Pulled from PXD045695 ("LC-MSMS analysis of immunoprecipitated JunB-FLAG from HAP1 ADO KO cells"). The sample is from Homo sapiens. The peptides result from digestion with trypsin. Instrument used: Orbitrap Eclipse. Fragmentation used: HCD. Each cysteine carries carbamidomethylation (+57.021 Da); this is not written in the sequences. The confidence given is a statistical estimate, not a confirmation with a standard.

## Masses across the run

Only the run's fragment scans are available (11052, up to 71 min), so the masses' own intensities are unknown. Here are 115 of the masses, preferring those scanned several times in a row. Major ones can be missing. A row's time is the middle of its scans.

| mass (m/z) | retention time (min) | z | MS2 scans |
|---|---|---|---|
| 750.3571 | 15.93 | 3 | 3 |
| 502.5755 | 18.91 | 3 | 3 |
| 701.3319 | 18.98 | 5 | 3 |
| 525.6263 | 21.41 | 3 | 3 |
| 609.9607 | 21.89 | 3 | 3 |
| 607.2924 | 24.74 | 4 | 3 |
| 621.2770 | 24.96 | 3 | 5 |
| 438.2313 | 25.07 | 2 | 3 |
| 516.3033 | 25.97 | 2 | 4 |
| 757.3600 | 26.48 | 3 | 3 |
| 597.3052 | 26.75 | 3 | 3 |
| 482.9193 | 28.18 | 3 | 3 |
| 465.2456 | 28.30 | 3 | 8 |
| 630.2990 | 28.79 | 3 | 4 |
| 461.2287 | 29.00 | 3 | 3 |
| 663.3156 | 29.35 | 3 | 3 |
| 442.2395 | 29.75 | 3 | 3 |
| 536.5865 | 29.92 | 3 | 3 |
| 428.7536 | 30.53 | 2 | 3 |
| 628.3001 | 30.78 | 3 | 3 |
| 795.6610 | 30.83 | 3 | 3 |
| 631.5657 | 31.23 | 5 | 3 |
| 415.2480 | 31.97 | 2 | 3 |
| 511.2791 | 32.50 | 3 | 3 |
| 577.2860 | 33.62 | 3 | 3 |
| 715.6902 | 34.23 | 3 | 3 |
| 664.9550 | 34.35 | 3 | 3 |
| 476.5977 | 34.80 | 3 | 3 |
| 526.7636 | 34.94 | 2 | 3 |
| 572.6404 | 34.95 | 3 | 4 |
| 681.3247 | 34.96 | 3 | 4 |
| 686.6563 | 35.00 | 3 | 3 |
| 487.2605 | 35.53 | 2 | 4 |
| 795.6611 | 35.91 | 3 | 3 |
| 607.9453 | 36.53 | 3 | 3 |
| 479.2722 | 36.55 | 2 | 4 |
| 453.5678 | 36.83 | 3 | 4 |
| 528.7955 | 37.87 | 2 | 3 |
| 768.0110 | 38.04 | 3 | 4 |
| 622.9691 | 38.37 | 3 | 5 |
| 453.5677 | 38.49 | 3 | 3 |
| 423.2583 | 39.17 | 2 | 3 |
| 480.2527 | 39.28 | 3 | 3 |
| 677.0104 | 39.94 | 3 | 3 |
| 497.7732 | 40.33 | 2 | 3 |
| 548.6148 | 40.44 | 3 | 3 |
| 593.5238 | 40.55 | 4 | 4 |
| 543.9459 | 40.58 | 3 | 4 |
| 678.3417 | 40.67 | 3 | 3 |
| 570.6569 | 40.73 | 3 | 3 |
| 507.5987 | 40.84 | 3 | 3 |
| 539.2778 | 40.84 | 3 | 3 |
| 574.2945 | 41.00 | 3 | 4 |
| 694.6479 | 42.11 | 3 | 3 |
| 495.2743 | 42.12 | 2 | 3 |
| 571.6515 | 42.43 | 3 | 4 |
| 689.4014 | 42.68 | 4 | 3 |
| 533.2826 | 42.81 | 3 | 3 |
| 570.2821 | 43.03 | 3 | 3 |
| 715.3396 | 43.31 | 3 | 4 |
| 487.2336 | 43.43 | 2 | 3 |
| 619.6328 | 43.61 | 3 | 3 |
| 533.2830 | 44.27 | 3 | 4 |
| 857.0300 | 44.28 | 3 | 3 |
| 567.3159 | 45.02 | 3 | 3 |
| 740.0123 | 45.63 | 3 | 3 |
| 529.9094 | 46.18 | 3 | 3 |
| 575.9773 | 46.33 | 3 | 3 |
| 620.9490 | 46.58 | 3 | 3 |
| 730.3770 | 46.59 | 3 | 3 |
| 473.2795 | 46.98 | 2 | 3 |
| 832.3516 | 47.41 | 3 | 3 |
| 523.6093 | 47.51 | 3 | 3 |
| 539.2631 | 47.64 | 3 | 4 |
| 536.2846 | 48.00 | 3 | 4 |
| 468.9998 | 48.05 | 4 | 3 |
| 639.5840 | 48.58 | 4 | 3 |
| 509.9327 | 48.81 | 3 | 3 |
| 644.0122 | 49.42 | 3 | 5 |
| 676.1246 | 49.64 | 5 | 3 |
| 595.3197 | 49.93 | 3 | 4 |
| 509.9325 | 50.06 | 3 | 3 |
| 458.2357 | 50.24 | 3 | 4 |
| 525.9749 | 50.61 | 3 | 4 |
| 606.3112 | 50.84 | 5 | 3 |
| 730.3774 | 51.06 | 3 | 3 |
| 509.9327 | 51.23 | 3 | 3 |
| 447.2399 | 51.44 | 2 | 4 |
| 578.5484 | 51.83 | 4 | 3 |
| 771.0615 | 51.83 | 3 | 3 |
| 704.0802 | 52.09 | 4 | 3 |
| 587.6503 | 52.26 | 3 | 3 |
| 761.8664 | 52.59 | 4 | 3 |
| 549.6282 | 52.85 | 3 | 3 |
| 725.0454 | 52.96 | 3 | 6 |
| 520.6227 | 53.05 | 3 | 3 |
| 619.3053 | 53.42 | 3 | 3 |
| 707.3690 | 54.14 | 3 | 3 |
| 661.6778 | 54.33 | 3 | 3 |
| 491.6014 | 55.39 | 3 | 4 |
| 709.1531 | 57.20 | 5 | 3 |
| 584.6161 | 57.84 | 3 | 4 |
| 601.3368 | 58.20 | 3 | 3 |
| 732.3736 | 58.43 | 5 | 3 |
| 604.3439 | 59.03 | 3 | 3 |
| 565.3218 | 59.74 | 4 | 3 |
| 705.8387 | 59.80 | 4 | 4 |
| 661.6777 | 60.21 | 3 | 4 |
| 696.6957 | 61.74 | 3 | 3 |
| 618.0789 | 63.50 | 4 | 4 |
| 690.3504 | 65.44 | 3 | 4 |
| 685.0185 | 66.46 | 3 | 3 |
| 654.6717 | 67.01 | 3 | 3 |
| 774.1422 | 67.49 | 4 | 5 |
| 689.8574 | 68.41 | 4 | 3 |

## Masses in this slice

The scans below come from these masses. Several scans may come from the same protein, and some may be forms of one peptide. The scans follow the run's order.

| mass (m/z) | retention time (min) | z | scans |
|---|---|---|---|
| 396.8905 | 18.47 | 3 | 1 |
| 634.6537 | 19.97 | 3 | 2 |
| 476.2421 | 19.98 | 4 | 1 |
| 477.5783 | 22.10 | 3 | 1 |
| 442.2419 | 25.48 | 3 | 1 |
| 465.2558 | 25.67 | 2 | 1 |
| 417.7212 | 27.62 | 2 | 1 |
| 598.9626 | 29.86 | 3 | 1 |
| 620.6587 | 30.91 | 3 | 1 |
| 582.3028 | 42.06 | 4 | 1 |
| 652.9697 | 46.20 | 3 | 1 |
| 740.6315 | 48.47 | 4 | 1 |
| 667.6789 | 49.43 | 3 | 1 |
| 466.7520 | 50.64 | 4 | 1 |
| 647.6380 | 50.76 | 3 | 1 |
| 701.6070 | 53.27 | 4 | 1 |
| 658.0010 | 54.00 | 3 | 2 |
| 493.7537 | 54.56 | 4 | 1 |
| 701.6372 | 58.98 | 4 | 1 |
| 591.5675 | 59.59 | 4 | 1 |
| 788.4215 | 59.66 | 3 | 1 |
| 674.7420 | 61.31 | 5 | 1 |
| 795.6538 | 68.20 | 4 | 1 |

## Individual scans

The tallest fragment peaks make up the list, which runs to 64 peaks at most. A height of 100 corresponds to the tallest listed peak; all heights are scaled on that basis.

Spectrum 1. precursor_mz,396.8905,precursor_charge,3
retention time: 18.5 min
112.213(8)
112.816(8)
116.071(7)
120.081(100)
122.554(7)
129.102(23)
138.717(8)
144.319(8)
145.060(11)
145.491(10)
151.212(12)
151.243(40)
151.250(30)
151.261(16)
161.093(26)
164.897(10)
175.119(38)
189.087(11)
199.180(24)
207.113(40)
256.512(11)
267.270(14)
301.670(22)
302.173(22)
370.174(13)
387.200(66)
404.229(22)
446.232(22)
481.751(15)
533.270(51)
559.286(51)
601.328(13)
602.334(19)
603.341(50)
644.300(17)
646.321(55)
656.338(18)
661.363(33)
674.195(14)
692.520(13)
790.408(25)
Suggested sequence: LLATEKEASAR
How sure: 99%
Protein: Induced myeloid leukemia cell differentiation protein Mcl-1 (MCL1, Q07820)
Annotation: y1 (175.119), a2 (199.180), y4-NH3 (387.200), y4 (404.229), y8++ (446.232), y9++ (481.751), y5 (533.270), y6 (661.363), y7 (790.408)

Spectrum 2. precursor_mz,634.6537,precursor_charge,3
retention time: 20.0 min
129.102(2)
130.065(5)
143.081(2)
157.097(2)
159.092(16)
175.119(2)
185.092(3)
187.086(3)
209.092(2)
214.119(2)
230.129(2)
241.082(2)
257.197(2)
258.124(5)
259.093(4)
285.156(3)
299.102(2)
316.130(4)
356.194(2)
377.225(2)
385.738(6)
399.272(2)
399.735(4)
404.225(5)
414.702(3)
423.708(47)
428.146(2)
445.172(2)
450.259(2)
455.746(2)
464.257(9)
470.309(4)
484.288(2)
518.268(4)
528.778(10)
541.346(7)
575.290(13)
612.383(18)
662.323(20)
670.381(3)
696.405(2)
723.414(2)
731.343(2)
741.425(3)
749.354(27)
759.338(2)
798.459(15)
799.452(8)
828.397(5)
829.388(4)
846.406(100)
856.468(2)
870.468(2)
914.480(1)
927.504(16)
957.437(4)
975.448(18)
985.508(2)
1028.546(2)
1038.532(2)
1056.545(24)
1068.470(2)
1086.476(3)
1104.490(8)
Suggested sequence: KKAAAAAWEEPSSGNGTAR
How sure: 99%
Protein: Protein RCC2 (RCC2, Q9P258)
Annotation: b2++ (129.102), AA internal (143.081), PS-CO internal (157.097), W immonium (159.092), y1 (175.119), PS internal (185.092), AAA internal (214.119), AW-CO internal (230.129), EE-H2O internal (241.082), b2 (257.197), AW internal (258.124), EE internal (259.093), AAAA internal (285.156), WE internal (316.130), b4 (399.272), b8++ (399.735), y4 (404.225), y9-H2O++ (414.702), y9++ (423.708), WEE internal (445.172), b9-NH3++ (455.746), b9++ (464.257), b5 (470.309), y5 (518.268), b10++ (528.778), b6 (541.346), y6 (575.290), b7 (612.383), y7 (662.323), y8-H2O (731.343), y8 (749.354), b8 (798.459), y9-H2O (828.397), y9-NH3 (829.388), y9 (846.406), b9 (927.504), y10-H2O (957.437), y10 (975.448), b10-H2O (1038.532), b10 (1056.545), y11-H2O (1086.476), y11 (1104.490)

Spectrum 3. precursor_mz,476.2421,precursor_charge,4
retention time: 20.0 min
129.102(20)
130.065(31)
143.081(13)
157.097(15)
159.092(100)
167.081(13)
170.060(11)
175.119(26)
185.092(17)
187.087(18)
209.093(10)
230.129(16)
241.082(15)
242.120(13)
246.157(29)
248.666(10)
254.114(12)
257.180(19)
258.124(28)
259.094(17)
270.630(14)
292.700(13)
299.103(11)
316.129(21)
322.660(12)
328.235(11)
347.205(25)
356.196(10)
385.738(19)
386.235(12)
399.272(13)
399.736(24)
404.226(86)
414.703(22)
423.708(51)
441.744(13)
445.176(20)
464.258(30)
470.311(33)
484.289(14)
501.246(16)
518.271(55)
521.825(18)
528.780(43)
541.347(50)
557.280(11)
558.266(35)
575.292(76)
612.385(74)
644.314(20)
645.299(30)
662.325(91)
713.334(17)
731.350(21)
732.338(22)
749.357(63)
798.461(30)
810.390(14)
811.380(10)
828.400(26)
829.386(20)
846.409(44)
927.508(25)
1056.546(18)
Same neutral mass as scan 2, at another charge and at about the same time. The peaks in common include that scan's y1, y4, y5, y6, y7, y8, y9 and y9++.
Suggested sequence: KKAAAAAWEEPSSGNGTAR
How sure: 99%
Protein: Protein RCC2 (RCC2, Q9P258)
Annotation: b2++ (129.102), AA internal (143.081), PS-CO internal (157.097), W immonium (159.092), PS-H2O internal (167.081), y1 (175.119), PS internal (185.092), AW-CO internal (230.129), EE-H2O internal (241.082), y2 (246.157), AW internal (258.124), EE internal (259.094), WE internal (316.129), y7-H2O++ (322.660), b3 (328.235), y3 (347.205), b4 (399.272), b8++ (399.736), y4 (404.226), y9-H2O++ (414.703), y9++ (423.708), WEE internal (445.176), b9++ (464.258), b5 (470.311), y5-NH3 (501.246), y5 (518.271), b10++ (528.780), b6 (541.347), y6-H2O (557.280), y6-NH3 (558.266), y6 (575.292), b7 (612.385), y7-H2O (644.314), y7-NH3 (645.299), y7 (662.325), y8-H2O (731.350), y8 (749.357), b8 (798.461), y9-H2O (828.400), y9-NH3 (829.386), y9 (846.409), b9 (927.508), b10 (1056.546)

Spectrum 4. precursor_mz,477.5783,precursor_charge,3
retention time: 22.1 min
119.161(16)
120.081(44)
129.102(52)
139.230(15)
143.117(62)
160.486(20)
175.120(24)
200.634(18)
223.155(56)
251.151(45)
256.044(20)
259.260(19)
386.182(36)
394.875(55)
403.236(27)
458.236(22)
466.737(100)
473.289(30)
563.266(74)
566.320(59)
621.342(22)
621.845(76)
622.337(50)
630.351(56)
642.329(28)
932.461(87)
Suggested sequence: FTHIPSGKCLDR
How sure: 99%
Protein: N-acetylgalactosaminyltransferase 7 (GALNT7, Q86SF2)
Annotation: F immonium (120.081), y1 (175.120), b3 (386.182), y10+++ (394.875), y3 (403.236), y8++ (466.737), y4 (563.266), y11++ (642.329), y8 (932.461)

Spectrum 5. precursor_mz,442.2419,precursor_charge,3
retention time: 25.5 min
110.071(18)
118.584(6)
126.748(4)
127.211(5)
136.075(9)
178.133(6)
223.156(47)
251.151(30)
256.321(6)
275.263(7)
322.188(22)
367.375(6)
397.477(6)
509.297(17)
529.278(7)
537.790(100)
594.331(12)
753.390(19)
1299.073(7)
Suggested sequence: HLPAERVAEFR
How sure: 90%
Protein: Probable ATP-dependent RNA helicase DHX34 (DHX34, Q14147)
Annotation: H immonium (110.071), a2 (223.156), b2 (251.151), y2 (322.188), y9-NH3++ (529.278), y9++ (537.790), y10++ (594.331)

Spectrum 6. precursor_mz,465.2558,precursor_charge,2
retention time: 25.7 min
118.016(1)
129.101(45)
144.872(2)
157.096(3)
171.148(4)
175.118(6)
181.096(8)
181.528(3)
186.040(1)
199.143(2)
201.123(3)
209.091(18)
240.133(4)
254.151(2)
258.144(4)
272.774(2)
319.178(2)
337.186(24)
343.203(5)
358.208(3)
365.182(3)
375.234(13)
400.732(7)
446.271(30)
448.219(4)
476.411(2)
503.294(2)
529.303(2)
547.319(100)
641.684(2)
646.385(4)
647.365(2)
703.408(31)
Suggested sequence: EPGVTASLR
How sure: 99%
Protein: Follistatin-related protein 5 (FSTL5, Q8N475)
Annotation: GV-CO internal (129.101), GV internal (157.096), y1 (175.118), VT internal (201.123), b2-H2O (209.091), GVT-H2O internal (240.133), PGV internal (254.151), GVT internal (258.144), y7-H2O++ (343.203), y3-NH3 (358.208), b4-H2O (365.182), y3 (375.234), y8++ (400.732), y4 (446.271), y5-H2O (529.303), y5 (547.319), y6 (646.385), y7 (703.408)

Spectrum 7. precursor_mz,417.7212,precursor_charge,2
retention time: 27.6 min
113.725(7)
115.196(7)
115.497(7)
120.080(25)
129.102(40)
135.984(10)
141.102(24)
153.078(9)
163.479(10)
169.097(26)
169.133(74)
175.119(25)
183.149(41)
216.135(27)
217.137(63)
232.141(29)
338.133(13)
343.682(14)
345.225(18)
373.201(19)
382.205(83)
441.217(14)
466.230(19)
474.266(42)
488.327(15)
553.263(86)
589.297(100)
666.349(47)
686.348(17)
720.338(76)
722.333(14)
Suggested sequence: APLSKFGD
How sure: 99%
Protein: Protein HEXIM1 (HEXIM1, O94992)
Annotation: F immonium (120.080), a2 (141.102), b2 (169.097), y3 (338.133), y7-H2O++ (373.201), y7++ (382.205), y4 (466.230), y5 (553.263), y6 (666.349)

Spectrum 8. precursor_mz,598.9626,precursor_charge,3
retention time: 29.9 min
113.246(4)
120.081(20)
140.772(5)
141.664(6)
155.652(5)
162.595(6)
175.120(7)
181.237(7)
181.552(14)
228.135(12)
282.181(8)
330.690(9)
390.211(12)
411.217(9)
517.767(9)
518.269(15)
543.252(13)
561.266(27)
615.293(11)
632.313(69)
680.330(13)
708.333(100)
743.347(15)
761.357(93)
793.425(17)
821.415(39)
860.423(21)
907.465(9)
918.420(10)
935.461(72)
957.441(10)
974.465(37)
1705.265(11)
Suggested sequence: RSESTFLNVENQNTR
How sure: 99%
Protein: Protocadherin-19 (PCDH19, Q8TAB3)
Annotation: F immonium (120.081), y1 (175.120), LN internal (228.135), y3 (390.211), b7++ (411.217), b9++ (517.767), y4 (518.269), b5-H2O (543.252), b5 (561.266), y5-NH3 (615.293), y5 (632.313), b6 (708.333), y6-H2O (743.347), y6 (761.357), a7 (793.425), b7 (821.415), y7 (860.423), a8 (907.465), b8 (935.461), y8-NH3 (957.441), y8 (974.465)

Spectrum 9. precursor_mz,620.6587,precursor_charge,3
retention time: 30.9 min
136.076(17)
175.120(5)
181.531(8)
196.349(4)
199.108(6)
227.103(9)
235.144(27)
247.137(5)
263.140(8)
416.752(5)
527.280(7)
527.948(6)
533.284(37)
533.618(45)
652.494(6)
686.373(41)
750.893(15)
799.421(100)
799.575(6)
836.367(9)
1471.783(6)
Suggested sequence: VYPESQAREPGVTASLR
How sure: 90%
Protein: Follistatin-related protein 5 (FSTL5, Q8N475)
Annotation: Y immonium (136.076), y1 (175.120), PE-CO internal (199.108), PE internal (227.103), a2 (235.144), b2 (263.140), y15+++ (533.284), y15+++ iso1 (533.618), y13++ (686.373), y14++ (750.893), y15++ (799.421)

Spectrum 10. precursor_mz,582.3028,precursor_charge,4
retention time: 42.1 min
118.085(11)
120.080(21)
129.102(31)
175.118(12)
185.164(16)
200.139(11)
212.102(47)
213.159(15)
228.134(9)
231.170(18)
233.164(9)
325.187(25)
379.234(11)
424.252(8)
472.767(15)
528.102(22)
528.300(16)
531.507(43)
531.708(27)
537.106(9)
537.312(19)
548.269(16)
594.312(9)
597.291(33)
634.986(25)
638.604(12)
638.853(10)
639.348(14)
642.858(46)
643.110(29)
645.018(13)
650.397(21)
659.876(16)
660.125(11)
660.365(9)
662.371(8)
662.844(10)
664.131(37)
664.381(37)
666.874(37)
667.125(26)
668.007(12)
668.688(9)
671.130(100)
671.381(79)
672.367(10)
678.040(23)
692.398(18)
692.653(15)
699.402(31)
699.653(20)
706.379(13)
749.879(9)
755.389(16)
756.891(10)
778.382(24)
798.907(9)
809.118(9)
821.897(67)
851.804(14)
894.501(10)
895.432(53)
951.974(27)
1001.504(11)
Suggested sequence: PNIVLFSGSSHQDLSQRVADR
How sure: 99%
Protein: Ribose-phosphate pyrophosphokinase 2 (PRPS2, P11908)
Annotation: F immonium (120.080), y1 (175.118), b2 (212.102), b3 (325.187), b4 (424.252), y8++ (472.767), y15+++ (548.269), y10++ (594.312), y16+++ (597.291), y17+++ (634.986), y11++ (662.844), y18+++ (668.007), y13++ (749.879), y14++ (778.382), y15++ (821.897), y16++ (895.432), y17++ (951.974), y18++ (1001.504)

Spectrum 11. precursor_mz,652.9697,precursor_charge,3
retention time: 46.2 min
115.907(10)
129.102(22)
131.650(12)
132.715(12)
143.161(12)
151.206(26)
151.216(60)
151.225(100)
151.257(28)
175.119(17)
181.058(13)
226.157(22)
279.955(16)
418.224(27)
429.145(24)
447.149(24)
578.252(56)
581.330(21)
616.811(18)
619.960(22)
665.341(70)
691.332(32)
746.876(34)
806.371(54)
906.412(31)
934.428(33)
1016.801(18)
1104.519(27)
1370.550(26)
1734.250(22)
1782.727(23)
Suggested sequence: ESTM[Oxidation]YPKAVQDLCGWR
How sure: 99%
Protein: Protein RCC2 (RCC2, Q9P258)
Annotation: y1 (175.119), PK internal (226.157), y3 (418.224), b4-H2O (447.149), y4 (578.252), y10++ (616.811), y11++ (665.341), y5 (691.332), y12++ (746.876), y6 (806.371), b8-H2O (906.412), y7 (934.428), y9 (1104.519)

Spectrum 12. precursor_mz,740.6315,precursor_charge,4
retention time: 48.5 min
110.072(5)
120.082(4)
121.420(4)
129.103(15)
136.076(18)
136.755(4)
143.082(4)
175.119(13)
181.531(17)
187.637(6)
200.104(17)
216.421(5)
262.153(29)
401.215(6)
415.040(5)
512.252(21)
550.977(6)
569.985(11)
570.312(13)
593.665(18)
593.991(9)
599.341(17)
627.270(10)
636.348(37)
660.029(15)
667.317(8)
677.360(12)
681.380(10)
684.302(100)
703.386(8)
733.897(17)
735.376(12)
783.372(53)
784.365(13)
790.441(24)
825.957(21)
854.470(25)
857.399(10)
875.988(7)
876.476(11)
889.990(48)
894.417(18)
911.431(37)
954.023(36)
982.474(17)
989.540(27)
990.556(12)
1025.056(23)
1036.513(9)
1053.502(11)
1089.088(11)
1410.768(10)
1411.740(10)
Suggested sequence: RQFKELLEDHGLLAGAQAAQVGDSYSR
How sure: 99%
Protein: Probable ATP-dependent RNA helicase DHX34 (DHX34, Q14147)
Annotation: H immonium (110.072), F immonium (120.082), Y immonium (136.076), AA internal (143.082), y1 (175.119), AQ internal (200.104), y2 (262.153), y4 (512.252), b14+++ (550.977), b15+++ (569.985), b16+++ (593.665), b17+++ (636.348), b18+++ (660.029), b11++ (677.360), y6 (684.302), b12++ (733.897), y7 (783.372), b13++ (790.441), b14++ (825.957), b15++ (854.470), b16++ (889.990), y8 (911.431), b17++ (954.023), y9 (982.474), b18++ (989.540), b19++ (1025.056), y10 (1053.502), b20++ (1089.088)

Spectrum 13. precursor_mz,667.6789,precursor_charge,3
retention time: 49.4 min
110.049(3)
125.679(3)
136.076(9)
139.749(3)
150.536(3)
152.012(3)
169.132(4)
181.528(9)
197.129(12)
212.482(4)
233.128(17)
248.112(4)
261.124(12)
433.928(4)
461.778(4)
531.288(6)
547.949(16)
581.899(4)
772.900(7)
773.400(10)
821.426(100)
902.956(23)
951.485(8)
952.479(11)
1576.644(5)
Suggested sequence: VPYPGMVNREVLDQVER
How sure: 90%
Protein: Proto-oncogene tyrosine-protein kinase Src (SRC, P12931)
Annotation: Y immonium (136.076), a2 (169.132), b2 (197.129), PY-CO internal (233.128), PY internal (261.124), y4 (531.288), y14+++ (547.949), y13++ (772.900), y13++ iso1 (773.400), y14++ (821.426), y15++ (902.956), y16++ (951.485)

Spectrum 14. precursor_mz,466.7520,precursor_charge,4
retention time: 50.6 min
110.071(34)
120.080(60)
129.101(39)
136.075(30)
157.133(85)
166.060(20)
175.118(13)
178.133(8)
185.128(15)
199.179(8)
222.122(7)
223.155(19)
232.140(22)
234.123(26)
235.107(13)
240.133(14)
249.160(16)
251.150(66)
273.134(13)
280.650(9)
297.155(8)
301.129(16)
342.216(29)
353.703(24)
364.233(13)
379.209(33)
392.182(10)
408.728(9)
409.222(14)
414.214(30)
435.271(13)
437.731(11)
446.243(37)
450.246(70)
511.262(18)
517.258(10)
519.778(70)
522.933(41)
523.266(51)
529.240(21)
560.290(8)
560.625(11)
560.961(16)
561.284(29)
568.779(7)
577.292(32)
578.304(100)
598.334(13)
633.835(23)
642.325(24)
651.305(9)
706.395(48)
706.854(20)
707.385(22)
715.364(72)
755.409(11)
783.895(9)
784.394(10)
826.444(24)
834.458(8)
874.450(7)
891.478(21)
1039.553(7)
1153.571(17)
Suggested sequence: ALLHYLDFGQKQAFGR
How sure: 99%
Protein: Probable ATP-dependent RNA helicase DHX34 (DHX34, Q14147)
Annotation: H immonium (110.071), F immonium (120.080), Y immonium (136.075), a2 (157.133), y1 (175.118), b2 (185.128), LH-CO internal (223.155), y2 (232.140), LH internal (251.150), HY-CO internal (273.134), HY internal (301.129), y6++ (353.703), LLH internal (364.233), y3 (379.209), YLD internal (392.182), y7-NH3++ (409.222), LHY internal (414.214), b4 (435.271), y8-NH3++ (437.731), y8++ (446.243), y4 (450.246), y9-NH3++ (511.262), y9++ (519.778), y13+++ (522.933), y13+++ iso1 (523.266), HYLD internal (529.240), y14+++ (560.625), y14+++ iso1 (560.961), y10-NH3++ (568.779), y10++ (577.292), y5 (578.304), b5 (598.334), y11++ (633.835), y6 (706.395), y12-NH3++ (706.854), y12++ (715.364), y13++ (783.895), y13++ iso1 (784.394), b7 (826.444), y7 (834.458), y8-NH3 (874.450), y8 (891.478), y10 (1153.571)

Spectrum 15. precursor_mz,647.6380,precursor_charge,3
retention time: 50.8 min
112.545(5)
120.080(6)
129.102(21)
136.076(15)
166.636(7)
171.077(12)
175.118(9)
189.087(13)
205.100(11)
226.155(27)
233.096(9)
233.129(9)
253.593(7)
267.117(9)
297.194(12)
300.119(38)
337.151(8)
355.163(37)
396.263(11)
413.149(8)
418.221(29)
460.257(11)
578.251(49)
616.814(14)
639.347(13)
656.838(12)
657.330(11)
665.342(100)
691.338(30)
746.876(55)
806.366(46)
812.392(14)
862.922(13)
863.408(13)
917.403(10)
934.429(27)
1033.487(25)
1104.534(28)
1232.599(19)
Relative to scan 11, this peptide measures about 16.00 Da lighter. Shared peaks include that scan's y4, y5, y6, y7, y9, y10++, y11++ and y12++.
Suggested sequence: ESTMYPKAVQDLCGWR
How sure: 99%
Protein: Protein RCC2 (RCC2, Q9P258)
Annotation: Y immonium (136.076), y1 (175.118), a2 (189.087), TM-CO internal (205.100), PK internal (226.155), TM internal (233.096), PKA internal (297.194), b3-H2O (300.119), PKAV internal (396.263), y3 (418.221), YPKA internal (460.257), y4 (578.251), y10++ (616.814), PKAVQD internal (639.347), y11-NH3++ (656.838), y11++ (665.342), y5 (691.338), y12++ (746.876), y6 (806.366), y13++ (812.392), y14++ (862.922), y7-NH3 (917.403), y7 (934.429), y8 (1033.487), y9 (1104.534), y10 (1232.599)

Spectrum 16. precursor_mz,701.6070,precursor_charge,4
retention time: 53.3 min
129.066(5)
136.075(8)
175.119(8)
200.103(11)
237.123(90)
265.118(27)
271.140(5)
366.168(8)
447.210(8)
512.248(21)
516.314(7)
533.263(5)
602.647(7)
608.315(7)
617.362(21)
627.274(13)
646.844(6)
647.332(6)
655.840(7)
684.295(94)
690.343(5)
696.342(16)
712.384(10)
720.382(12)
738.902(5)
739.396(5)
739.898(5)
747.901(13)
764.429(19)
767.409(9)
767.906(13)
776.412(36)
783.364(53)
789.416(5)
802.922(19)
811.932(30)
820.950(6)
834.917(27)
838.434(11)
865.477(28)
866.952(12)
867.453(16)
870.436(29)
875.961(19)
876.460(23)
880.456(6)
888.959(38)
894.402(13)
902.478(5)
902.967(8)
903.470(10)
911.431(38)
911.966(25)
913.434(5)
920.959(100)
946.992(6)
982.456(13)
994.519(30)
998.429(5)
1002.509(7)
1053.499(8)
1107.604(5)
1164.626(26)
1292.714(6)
Relative to scan 12, the neutral mass is about 156.10 Da lighter. Recurring here: scan 12's y1, y4, y6, y7, y8, y9 and y10. Moved by the same mass, divided by the ion's charge: that scan's b12++ to 655.840 (b11++ here), b13++ to 712.384 (b12++ here), b14++ to 747.901 (b13++ here), b15++ to 776.412 (b14++ here), b16++ to 811.932 (b15++ here).
Suggested sequence: QFKELLEDHGLLAGAQAAQVGDSYSR
How sure: 99%
Protein: Probable ATP-dependent RNA helicase DHX34 (DHX34, Q14147)
Annotation: AG internal (129.066), Y immonium (136.075), y1 (175.119), AQ internal (200.103), AQA internal (271.140), y8-H2O++ (447.210), y4 (512.248), y5 (627.274), b11-NH3++ (647.332), b11++ (655.840), y6 (684.295), b12++ (712.384), b13-H2O++ (738.902), b13++ (747.901), b14-H2O++ (767.409), b14-NH3++ (767.906), b14++ (776.412), y7 (783.364), b15-H2O++ (802.922), b15++ (811.932), b16-H2O++ (866.952), b16-NH3++ (867.453), b16++ (875.961), b16++ iso1 (876.460), y8-NH3 (894.402), b17-H2O++ (902.478), b17-NH3++ (902.967), b17-NH3++ iso1 (903.470), y8 (911.431), b18++ (946.992), y9 (982.456), b19-NH3++ (1002.509), y10 (1053.499)

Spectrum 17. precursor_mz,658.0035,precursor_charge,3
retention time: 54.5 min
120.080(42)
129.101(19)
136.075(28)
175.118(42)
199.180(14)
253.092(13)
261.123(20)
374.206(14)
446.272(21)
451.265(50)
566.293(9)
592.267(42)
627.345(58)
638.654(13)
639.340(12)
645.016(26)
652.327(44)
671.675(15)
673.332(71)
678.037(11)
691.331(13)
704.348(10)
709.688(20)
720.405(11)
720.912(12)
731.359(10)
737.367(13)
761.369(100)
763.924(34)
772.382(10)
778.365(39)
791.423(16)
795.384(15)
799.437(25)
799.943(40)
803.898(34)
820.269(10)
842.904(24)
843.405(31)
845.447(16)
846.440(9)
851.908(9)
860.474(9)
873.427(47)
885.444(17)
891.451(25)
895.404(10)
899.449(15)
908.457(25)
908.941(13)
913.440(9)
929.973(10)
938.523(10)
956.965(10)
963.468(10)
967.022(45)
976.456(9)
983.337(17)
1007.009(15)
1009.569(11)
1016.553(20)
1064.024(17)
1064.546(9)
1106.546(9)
Suggested sequence: RLLEDAFFREEDYIR
How sure: 99%
Protein: Probable ATP-dependent RNA helicase DHX34 (DHX34, Q14147)
Annotation: F immonium (120.080), Y immonium (136.075), y1 (175.118), y3 (451.265), y4 (566.293), b5 (627.345), b10++ (639.340), prec-NH3+++ (652.327), y10++ (673.332), b12++ (761.369), b13++ (842.904), y13-NH3++ (843.405), b7 (845.447), y13++ (851.908), b14++ (899.449), y14++ (908.457), y7-NH3 (963.468)
Apparently also in the isolation window: DSSTCPGDYVLSVSENSR (3+), giving y5 (592.267), y7 (778.365), y8 (891.451), b9 (983.337)

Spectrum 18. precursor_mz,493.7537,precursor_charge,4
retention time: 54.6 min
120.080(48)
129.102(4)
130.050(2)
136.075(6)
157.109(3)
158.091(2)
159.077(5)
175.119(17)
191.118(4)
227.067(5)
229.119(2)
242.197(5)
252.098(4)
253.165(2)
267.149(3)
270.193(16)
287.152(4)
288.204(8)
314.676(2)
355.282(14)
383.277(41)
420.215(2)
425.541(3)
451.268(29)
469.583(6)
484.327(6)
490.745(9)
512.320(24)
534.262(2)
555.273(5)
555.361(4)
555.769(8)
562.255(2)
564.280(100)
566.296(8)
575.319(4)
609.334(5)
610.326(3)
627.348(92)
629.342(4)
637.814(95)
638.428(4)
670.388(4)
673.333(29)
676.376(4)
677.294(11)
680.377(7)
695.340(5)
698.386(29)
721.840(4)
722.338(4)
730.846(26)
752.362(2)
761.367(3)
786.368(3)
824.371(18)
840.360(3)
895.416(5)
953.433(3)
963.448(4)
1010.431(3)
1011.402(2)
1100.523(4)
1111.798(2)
Same neutral mass as scan 17, in a different charge state and at about the same time. The peaks in common include that scan's b5, b12++, y1, y3, y4 and y10++.
Suggested sequence: RLLEDAFFREEDYIR
How sure: 99%
Protein: Probable ATP-dependent RNA helicase DHX34 (DHX34, Q14147)
Annotation: F immonium (120.080), Y immonium (136.075), y1-H2O (157.109), y1-NH3 (158.091), y1 (175.119), a2 (242.197), b2-NH3 (253.165), b2 (270.193), y2 (288.204), a3 (355.282), b3 (383.277), y9+++ (425.541), y3 (451.268), a4 (484.327), y7++ (490.745), b4 (512.320), y8-H2O++ (555.273), y8-NH3++ (555.769), y8++ (564.280), y4 (566.296), b5-H2O (609.334), b5-NH3 (610.326), b5 (627.348), y9++ (637.814), a6 (670.388), y10++ (673.333), b6-H2O (680.377), y5 (695.340), b6 (698.386), y11-H2O++ (721.840), y11-NH3++ (722.338), y11++ (730.846), b12-H2O++ (752.362), b12++ (761.367), y12-H2O++ (786.368), y7-NH3 (963.448)

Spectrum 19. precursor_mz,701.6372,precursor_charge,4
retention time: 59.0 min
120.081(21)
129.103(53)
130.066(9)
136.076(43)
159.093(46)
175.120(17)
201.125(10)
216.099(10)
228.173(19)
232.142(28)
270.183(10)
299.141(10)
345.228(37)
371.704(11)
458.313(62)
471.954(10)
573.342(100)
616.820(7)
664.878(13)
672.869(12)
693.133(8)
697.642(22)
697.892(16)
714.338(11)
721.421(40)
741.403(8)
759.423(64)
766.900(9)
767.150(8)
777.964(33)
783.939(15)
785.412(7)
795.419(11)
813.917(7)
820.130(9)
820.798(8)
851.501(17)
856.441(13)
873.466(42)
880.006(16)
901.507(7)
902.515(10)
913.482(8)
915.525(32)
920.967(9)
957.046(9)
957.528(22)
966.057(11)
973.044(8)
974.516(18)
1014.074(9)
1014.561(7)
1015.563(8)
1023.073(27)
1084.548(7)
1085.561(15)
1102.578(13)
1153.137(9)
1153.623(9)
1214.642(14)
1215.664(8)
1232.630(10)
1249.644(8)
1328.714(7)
Suggested sequence: VKLEGSKCKGQLLIFGATNWDLIGR
How sure: 98%
Protein: Protein RCC2 (RCC2, Q9P258)
Annotation: F immonium (120.081), W immonium (159.093), y1 (175.120), TN internal (216.099), b2 (228.173), y2 (232.142), y3 (345.228), y6-NH3++ (371.704), y4 (458.313), y5 (573.342), b12++ (664.878), y12-H2O++ (672.869), b13++ (721.421), y6 (759.423), b14++ (777.964), b15++ (851.501), y7-NH3 (856.441), y7 (873.466), b16++ (880.006), b17++ (915.525), b18-H2O++ (957.046), b18++ (966.057), y8 (974.516), b19-H2O++ (1014.074), b19-NH3++ (1014.561), b19++ (1023.073), y10 (1102.578), b11 (1215.664), y11 (1249.644)

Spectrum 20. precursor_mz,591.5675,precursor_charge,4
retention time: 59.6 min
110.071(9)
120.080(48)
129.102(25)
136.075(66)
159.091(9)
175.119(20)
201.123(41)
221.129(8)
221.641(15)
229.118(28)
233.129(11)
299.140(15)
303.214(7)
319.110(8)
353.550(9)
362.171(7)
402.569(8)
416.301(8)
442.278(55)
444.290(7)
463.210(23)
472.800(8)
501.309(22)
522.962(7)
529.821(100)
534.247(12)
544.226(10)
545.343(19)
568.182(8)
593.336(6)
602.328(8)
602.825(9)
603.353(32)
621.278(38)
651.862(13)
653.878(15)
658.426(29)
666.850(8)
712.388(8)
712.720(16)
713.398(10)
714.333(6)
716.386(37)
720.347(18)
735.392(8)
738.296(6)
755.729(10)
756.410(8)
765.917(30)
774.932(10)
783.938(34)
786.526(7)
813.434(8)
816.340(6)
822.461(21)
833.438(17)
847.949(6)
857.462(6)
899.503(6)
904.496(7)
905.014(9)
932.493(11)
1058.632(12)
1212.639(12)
Suggested sequence: VEAPRLIEGLSHEVIVSAACGR
How sure: 90%
Protein: Protein RCC2 (RCC2, Q9P258)
Annotation: H immonium (110.071), y1 (175.119), a2 (201.123), b2 (229.118), y4 (463.210), y5 (534.247), y6 (621.278), b12++ (651.862), y20+++ (712.388), y20+++ iso1 (712.720), b13++ (716.386), y7 (720.347), b14++ (765.917), b15++ (822.461), y8 (833.438), y9 (932.493)

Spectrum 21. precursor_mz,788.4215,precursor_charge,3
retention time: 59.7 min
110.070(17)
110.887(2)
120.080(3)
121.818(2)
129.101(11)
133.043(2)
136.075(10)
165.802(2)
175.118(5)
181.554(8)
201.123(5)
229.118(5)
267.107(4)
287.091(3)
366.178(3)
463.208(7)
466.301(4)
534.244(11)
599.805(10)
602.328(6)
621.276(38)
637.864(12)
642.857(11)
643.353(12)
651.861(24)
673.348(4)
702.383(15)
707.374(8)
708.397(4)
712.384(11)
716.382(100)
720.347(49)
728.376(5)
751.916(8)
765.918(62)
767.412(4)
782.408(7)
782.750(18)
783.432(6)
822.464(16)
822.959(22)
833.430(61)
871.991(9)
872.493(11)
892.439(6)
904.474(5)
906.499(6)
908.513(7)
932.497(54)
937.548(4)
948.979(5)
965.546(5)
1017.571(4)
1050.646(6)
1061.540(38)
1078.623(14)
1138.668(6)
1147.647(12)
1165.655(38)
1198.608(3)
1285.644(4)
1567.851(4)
The same neutral mass as scan 20, at another charge and at about the same time. Shared peaks include scan 20's y1, y4, y5, y6, y7, y8, y9 and y20+++.
Suggested sequence: VEAPRLIEGLSHEVIVSAACGR
How sure: 99%
Protein: Protein RCC2 (RCC2, Q9P258)
Annotation: H immonium (110.070), C(cam) immonium (133.043), y1 (175.118), a2 (201.123), b2 (229.118), HE internal (267.107), HEV internal (366.178), y4 (463.208), y5 (534.244), y11++ (599.805), y6 (621.276), b12-H2O++ (642.857), b12-NH3++ (643.353), b12++ (651.861), b13-H2O++ (707.374), y20+++ (712.384), b13++ (716.382), y7 (720.347), y14++ (728.376), b14++ (765.918), prec-H2O+++ (782.408), prec-NH3+++ (782.750), b15++ (822.464), b15++ iso1 (822.959), y8 (833.430), b16++ (871.991), b16++ iso1 (872.493), b17-H2O++ (906.499), b8 (908.513), y9 (932.497), a9 (937.548), b9 (965.546), y10 (1061.540), b10 (1078.623), b11-H2O (1147.647), b11 (1165.655), y11 (1198.608), y12 (1285.644)

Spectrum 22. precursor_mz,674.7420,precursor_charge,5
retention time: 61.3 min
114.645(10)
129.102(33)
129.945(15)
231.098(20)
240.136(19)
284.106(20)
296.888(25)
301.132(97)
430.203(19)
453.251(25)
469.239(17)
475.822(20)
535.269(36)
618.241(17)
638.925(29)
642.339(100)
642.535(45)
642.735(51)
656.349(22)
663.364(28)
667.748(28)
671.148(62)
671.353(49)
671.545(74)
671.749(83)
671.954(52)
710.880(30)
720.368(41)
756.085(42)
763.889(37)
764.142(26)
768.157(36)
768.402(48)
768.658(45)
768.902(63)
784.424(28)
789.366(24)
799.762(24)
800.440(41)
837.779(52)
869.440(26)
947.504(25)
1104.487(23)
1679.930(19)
Suggested sequence: YHTESLQNMSKQELIKEYLELEKCLSR
How sure: 90%
Protein: Protein HEXIM1 (HEXIM1, O94992)
Annotation: b2 (301.132), b7++ (430.203), y7++ (453.251), y4 (535.269), y5 (663.364), prec-H2O^5 (671.148), prec-H2O^5 iso1 (671.353), y11++ (720.368), y18+++ (756.085), y12++ (784.424), y19+++ (799.762), y20+++ (837.779), b9 (1104.487)

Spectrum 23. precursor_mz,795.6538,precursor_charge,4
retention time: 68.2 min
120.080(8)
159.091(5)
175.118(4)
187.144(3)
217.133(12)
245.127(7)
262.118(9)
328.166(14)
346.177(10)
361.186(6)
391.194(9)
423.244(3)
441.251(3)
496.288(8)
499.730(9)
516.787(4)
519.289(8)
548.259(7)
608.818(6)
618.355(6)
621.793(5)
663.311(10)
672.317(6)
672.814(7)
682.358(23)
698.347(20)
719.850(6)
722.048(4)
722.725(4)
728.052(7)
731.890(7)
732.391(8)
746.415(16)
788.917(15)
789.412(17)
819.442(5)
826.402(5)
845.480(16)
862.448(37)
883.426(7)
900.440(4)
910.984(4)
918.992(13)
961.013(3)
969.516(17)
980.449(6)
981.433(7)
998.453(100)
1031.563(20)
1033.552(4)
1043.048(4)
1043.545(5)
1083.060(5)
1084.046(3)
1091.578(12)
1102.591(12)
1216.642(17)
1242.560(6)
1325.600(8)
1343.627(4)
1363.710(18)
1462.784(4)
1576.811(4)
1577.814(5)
Suggested sequence: RPLESDQGDPFTLFNVFNAWVQVKSER
How sure: 99%
Protein: Probable ATP-dependent RNA helicase DHX34 (DHX34, Q14147)
Annotation: F immonium (120.080), W immonium (159.091), y1 (175.118), PF-CO internal (217.133), PF internal (245.127), FN internal (262.118), PFT-H2O internal (328.166), PFT internal (346.177), FNV internal (361.186), y3 (391.194), y7++ (423.244), b4 (496.288), b9++ (499.730), y4 (519.289), b10++ (548.259), y10++ (608.818), y5 (618.355), b11++ (621.793), b12-H2O++ (663.311), b12++ (672.317), b12++ iso1 (672.814), y11++ (682.358), b6 (698.347), b13-H2O++ (719.850), y18+++ (728.052), y12++ (731.890), y12++ iso1 (732.391), y6 (746.415), y13++ (788.917), y13++ iso1 (789.412), b7 (826.402), y7 (845.480), y14++ (862.448), b8 (883.426), b16-NH3++ (900.440), y15++ (918.992), y16-NH3++ (961.013), y16++ (969.516), b9-H2O (980.449), b9-NH3 (981.433), b9 (998.453), y8 (1031.563), y17++ (1043.048), y17++ iso1 (1043.545), y18-NH3++ (1083.060), y18++ (1091.578), y9 (1102.591), y10 (1216.642), b11 (1242.560), b12-H2O (1325.600), b12 (1343.627), y11 (1363.710), y12 (1462.784), y13 (1576.811), y13 iso1 (1577.814)

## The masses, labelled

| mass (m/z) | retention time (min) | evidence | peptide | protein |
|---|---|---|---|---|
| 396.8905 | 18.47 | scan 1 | LLATEKEASAR | MCL1 |
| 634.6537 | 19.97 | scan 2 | KKAAAAAWEEPSSGNGTAR | RCC2 |
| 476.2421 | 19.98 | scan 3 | KKAAAAAWEEPSSGNGTAR | RCC2 |
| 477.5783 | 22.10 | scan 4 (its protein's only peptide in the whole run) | FTHIPSGKCLDR | GALNT7 (rests on one peptide) |
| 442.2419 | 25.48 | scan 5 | HLPAERVAEFR | DHX34 |
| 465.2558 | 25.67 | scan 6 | EPGVTASLR | FSTL5 |
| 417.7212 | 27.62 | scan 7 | APLSKFGD | HEXIM1 |
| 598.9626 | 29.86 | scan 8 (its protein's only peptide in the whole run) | RSESTFLNVENQNTR | PCDH19 (rests on one peptide) |
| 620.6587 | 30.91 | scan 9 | VYPESQAREPGVTASLR | FSTL5 |
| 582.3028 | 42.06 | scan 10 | PNIVLFSGSSHQDLSQRVADR | PRPS2 |
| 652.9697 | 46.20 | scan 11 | ESTM[Oxidation]YPKAVQDLCGWR | RCC2 |
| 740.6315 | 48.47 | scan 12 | RQFKELLEDHGLLAGAQAAQVGDSYSR | DHX34 |
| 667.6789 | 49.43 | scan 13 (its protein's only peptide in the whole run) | VPYPGMVNREVLDQVER | SRC (rests on one peptide) |
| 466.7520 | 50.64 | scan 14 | ALLHYLDFGQKQAFGR | DHX34 |
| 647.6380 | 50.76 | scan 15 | ESTMYPKAVQDLCGWR | RCC2 |
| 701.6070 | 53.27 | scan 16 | QFKELLEDHGLLAGAQAAQVGDSYSR | DHX34 |
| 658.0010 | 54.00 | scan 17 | RLLEDAFFREEDYIR | DHX34 |
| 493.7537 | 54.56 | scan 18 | RLLEDAFFREEDYIR | DHX34 |
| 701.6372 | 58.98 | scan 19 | VKLEGSKCKGQLLIFGATNWDLIGR | RCC2 |
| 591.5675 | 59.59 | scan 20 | VEAPRLIEGLSHEVIVSAACGR | RCC2 |
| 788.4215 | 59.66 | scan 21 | VEAPRLIEGLSHEVIVSAACGR | RCC2 |
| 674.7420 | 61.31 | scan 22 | YHTESLQNMSKQELIKEYLELEKCLSR | HEXIM1 |
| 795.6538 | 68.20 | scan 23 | RPLESDQGDPFTLFNVFNAWVQVKSER | DHX34 |

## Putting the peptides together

- Scans 2, 3, 11, 15, 19, 20 and 21: 4 peptides of Protein RCC2 (RCC2, Q9P258). These scans cover residues 4-22, 95-119, 190-211 and 416-431 of its 522 residues.
- Scans 5, 12, 14, 16, 17, 18 and 23: 6 peptides of Probable ATP-dependent RNA helicase DHX34 (DHX34, Q14147). These scans cover residues 37-51, 124-134, 136-151, 633-659 and 685-711 of its 1143 residues.
- Scans 6 and 9: 2 peptides of Follistatin-related protein 5 (FSTL5, Q8N475). These scans cover residues 345-361 of its 847 residues.
- Scans 7 and 22: 2 peptides of Protein HEXIM1 (HEXIM1, O94992). These scans cover residues 274-300 and 352-359 of its 359 residues.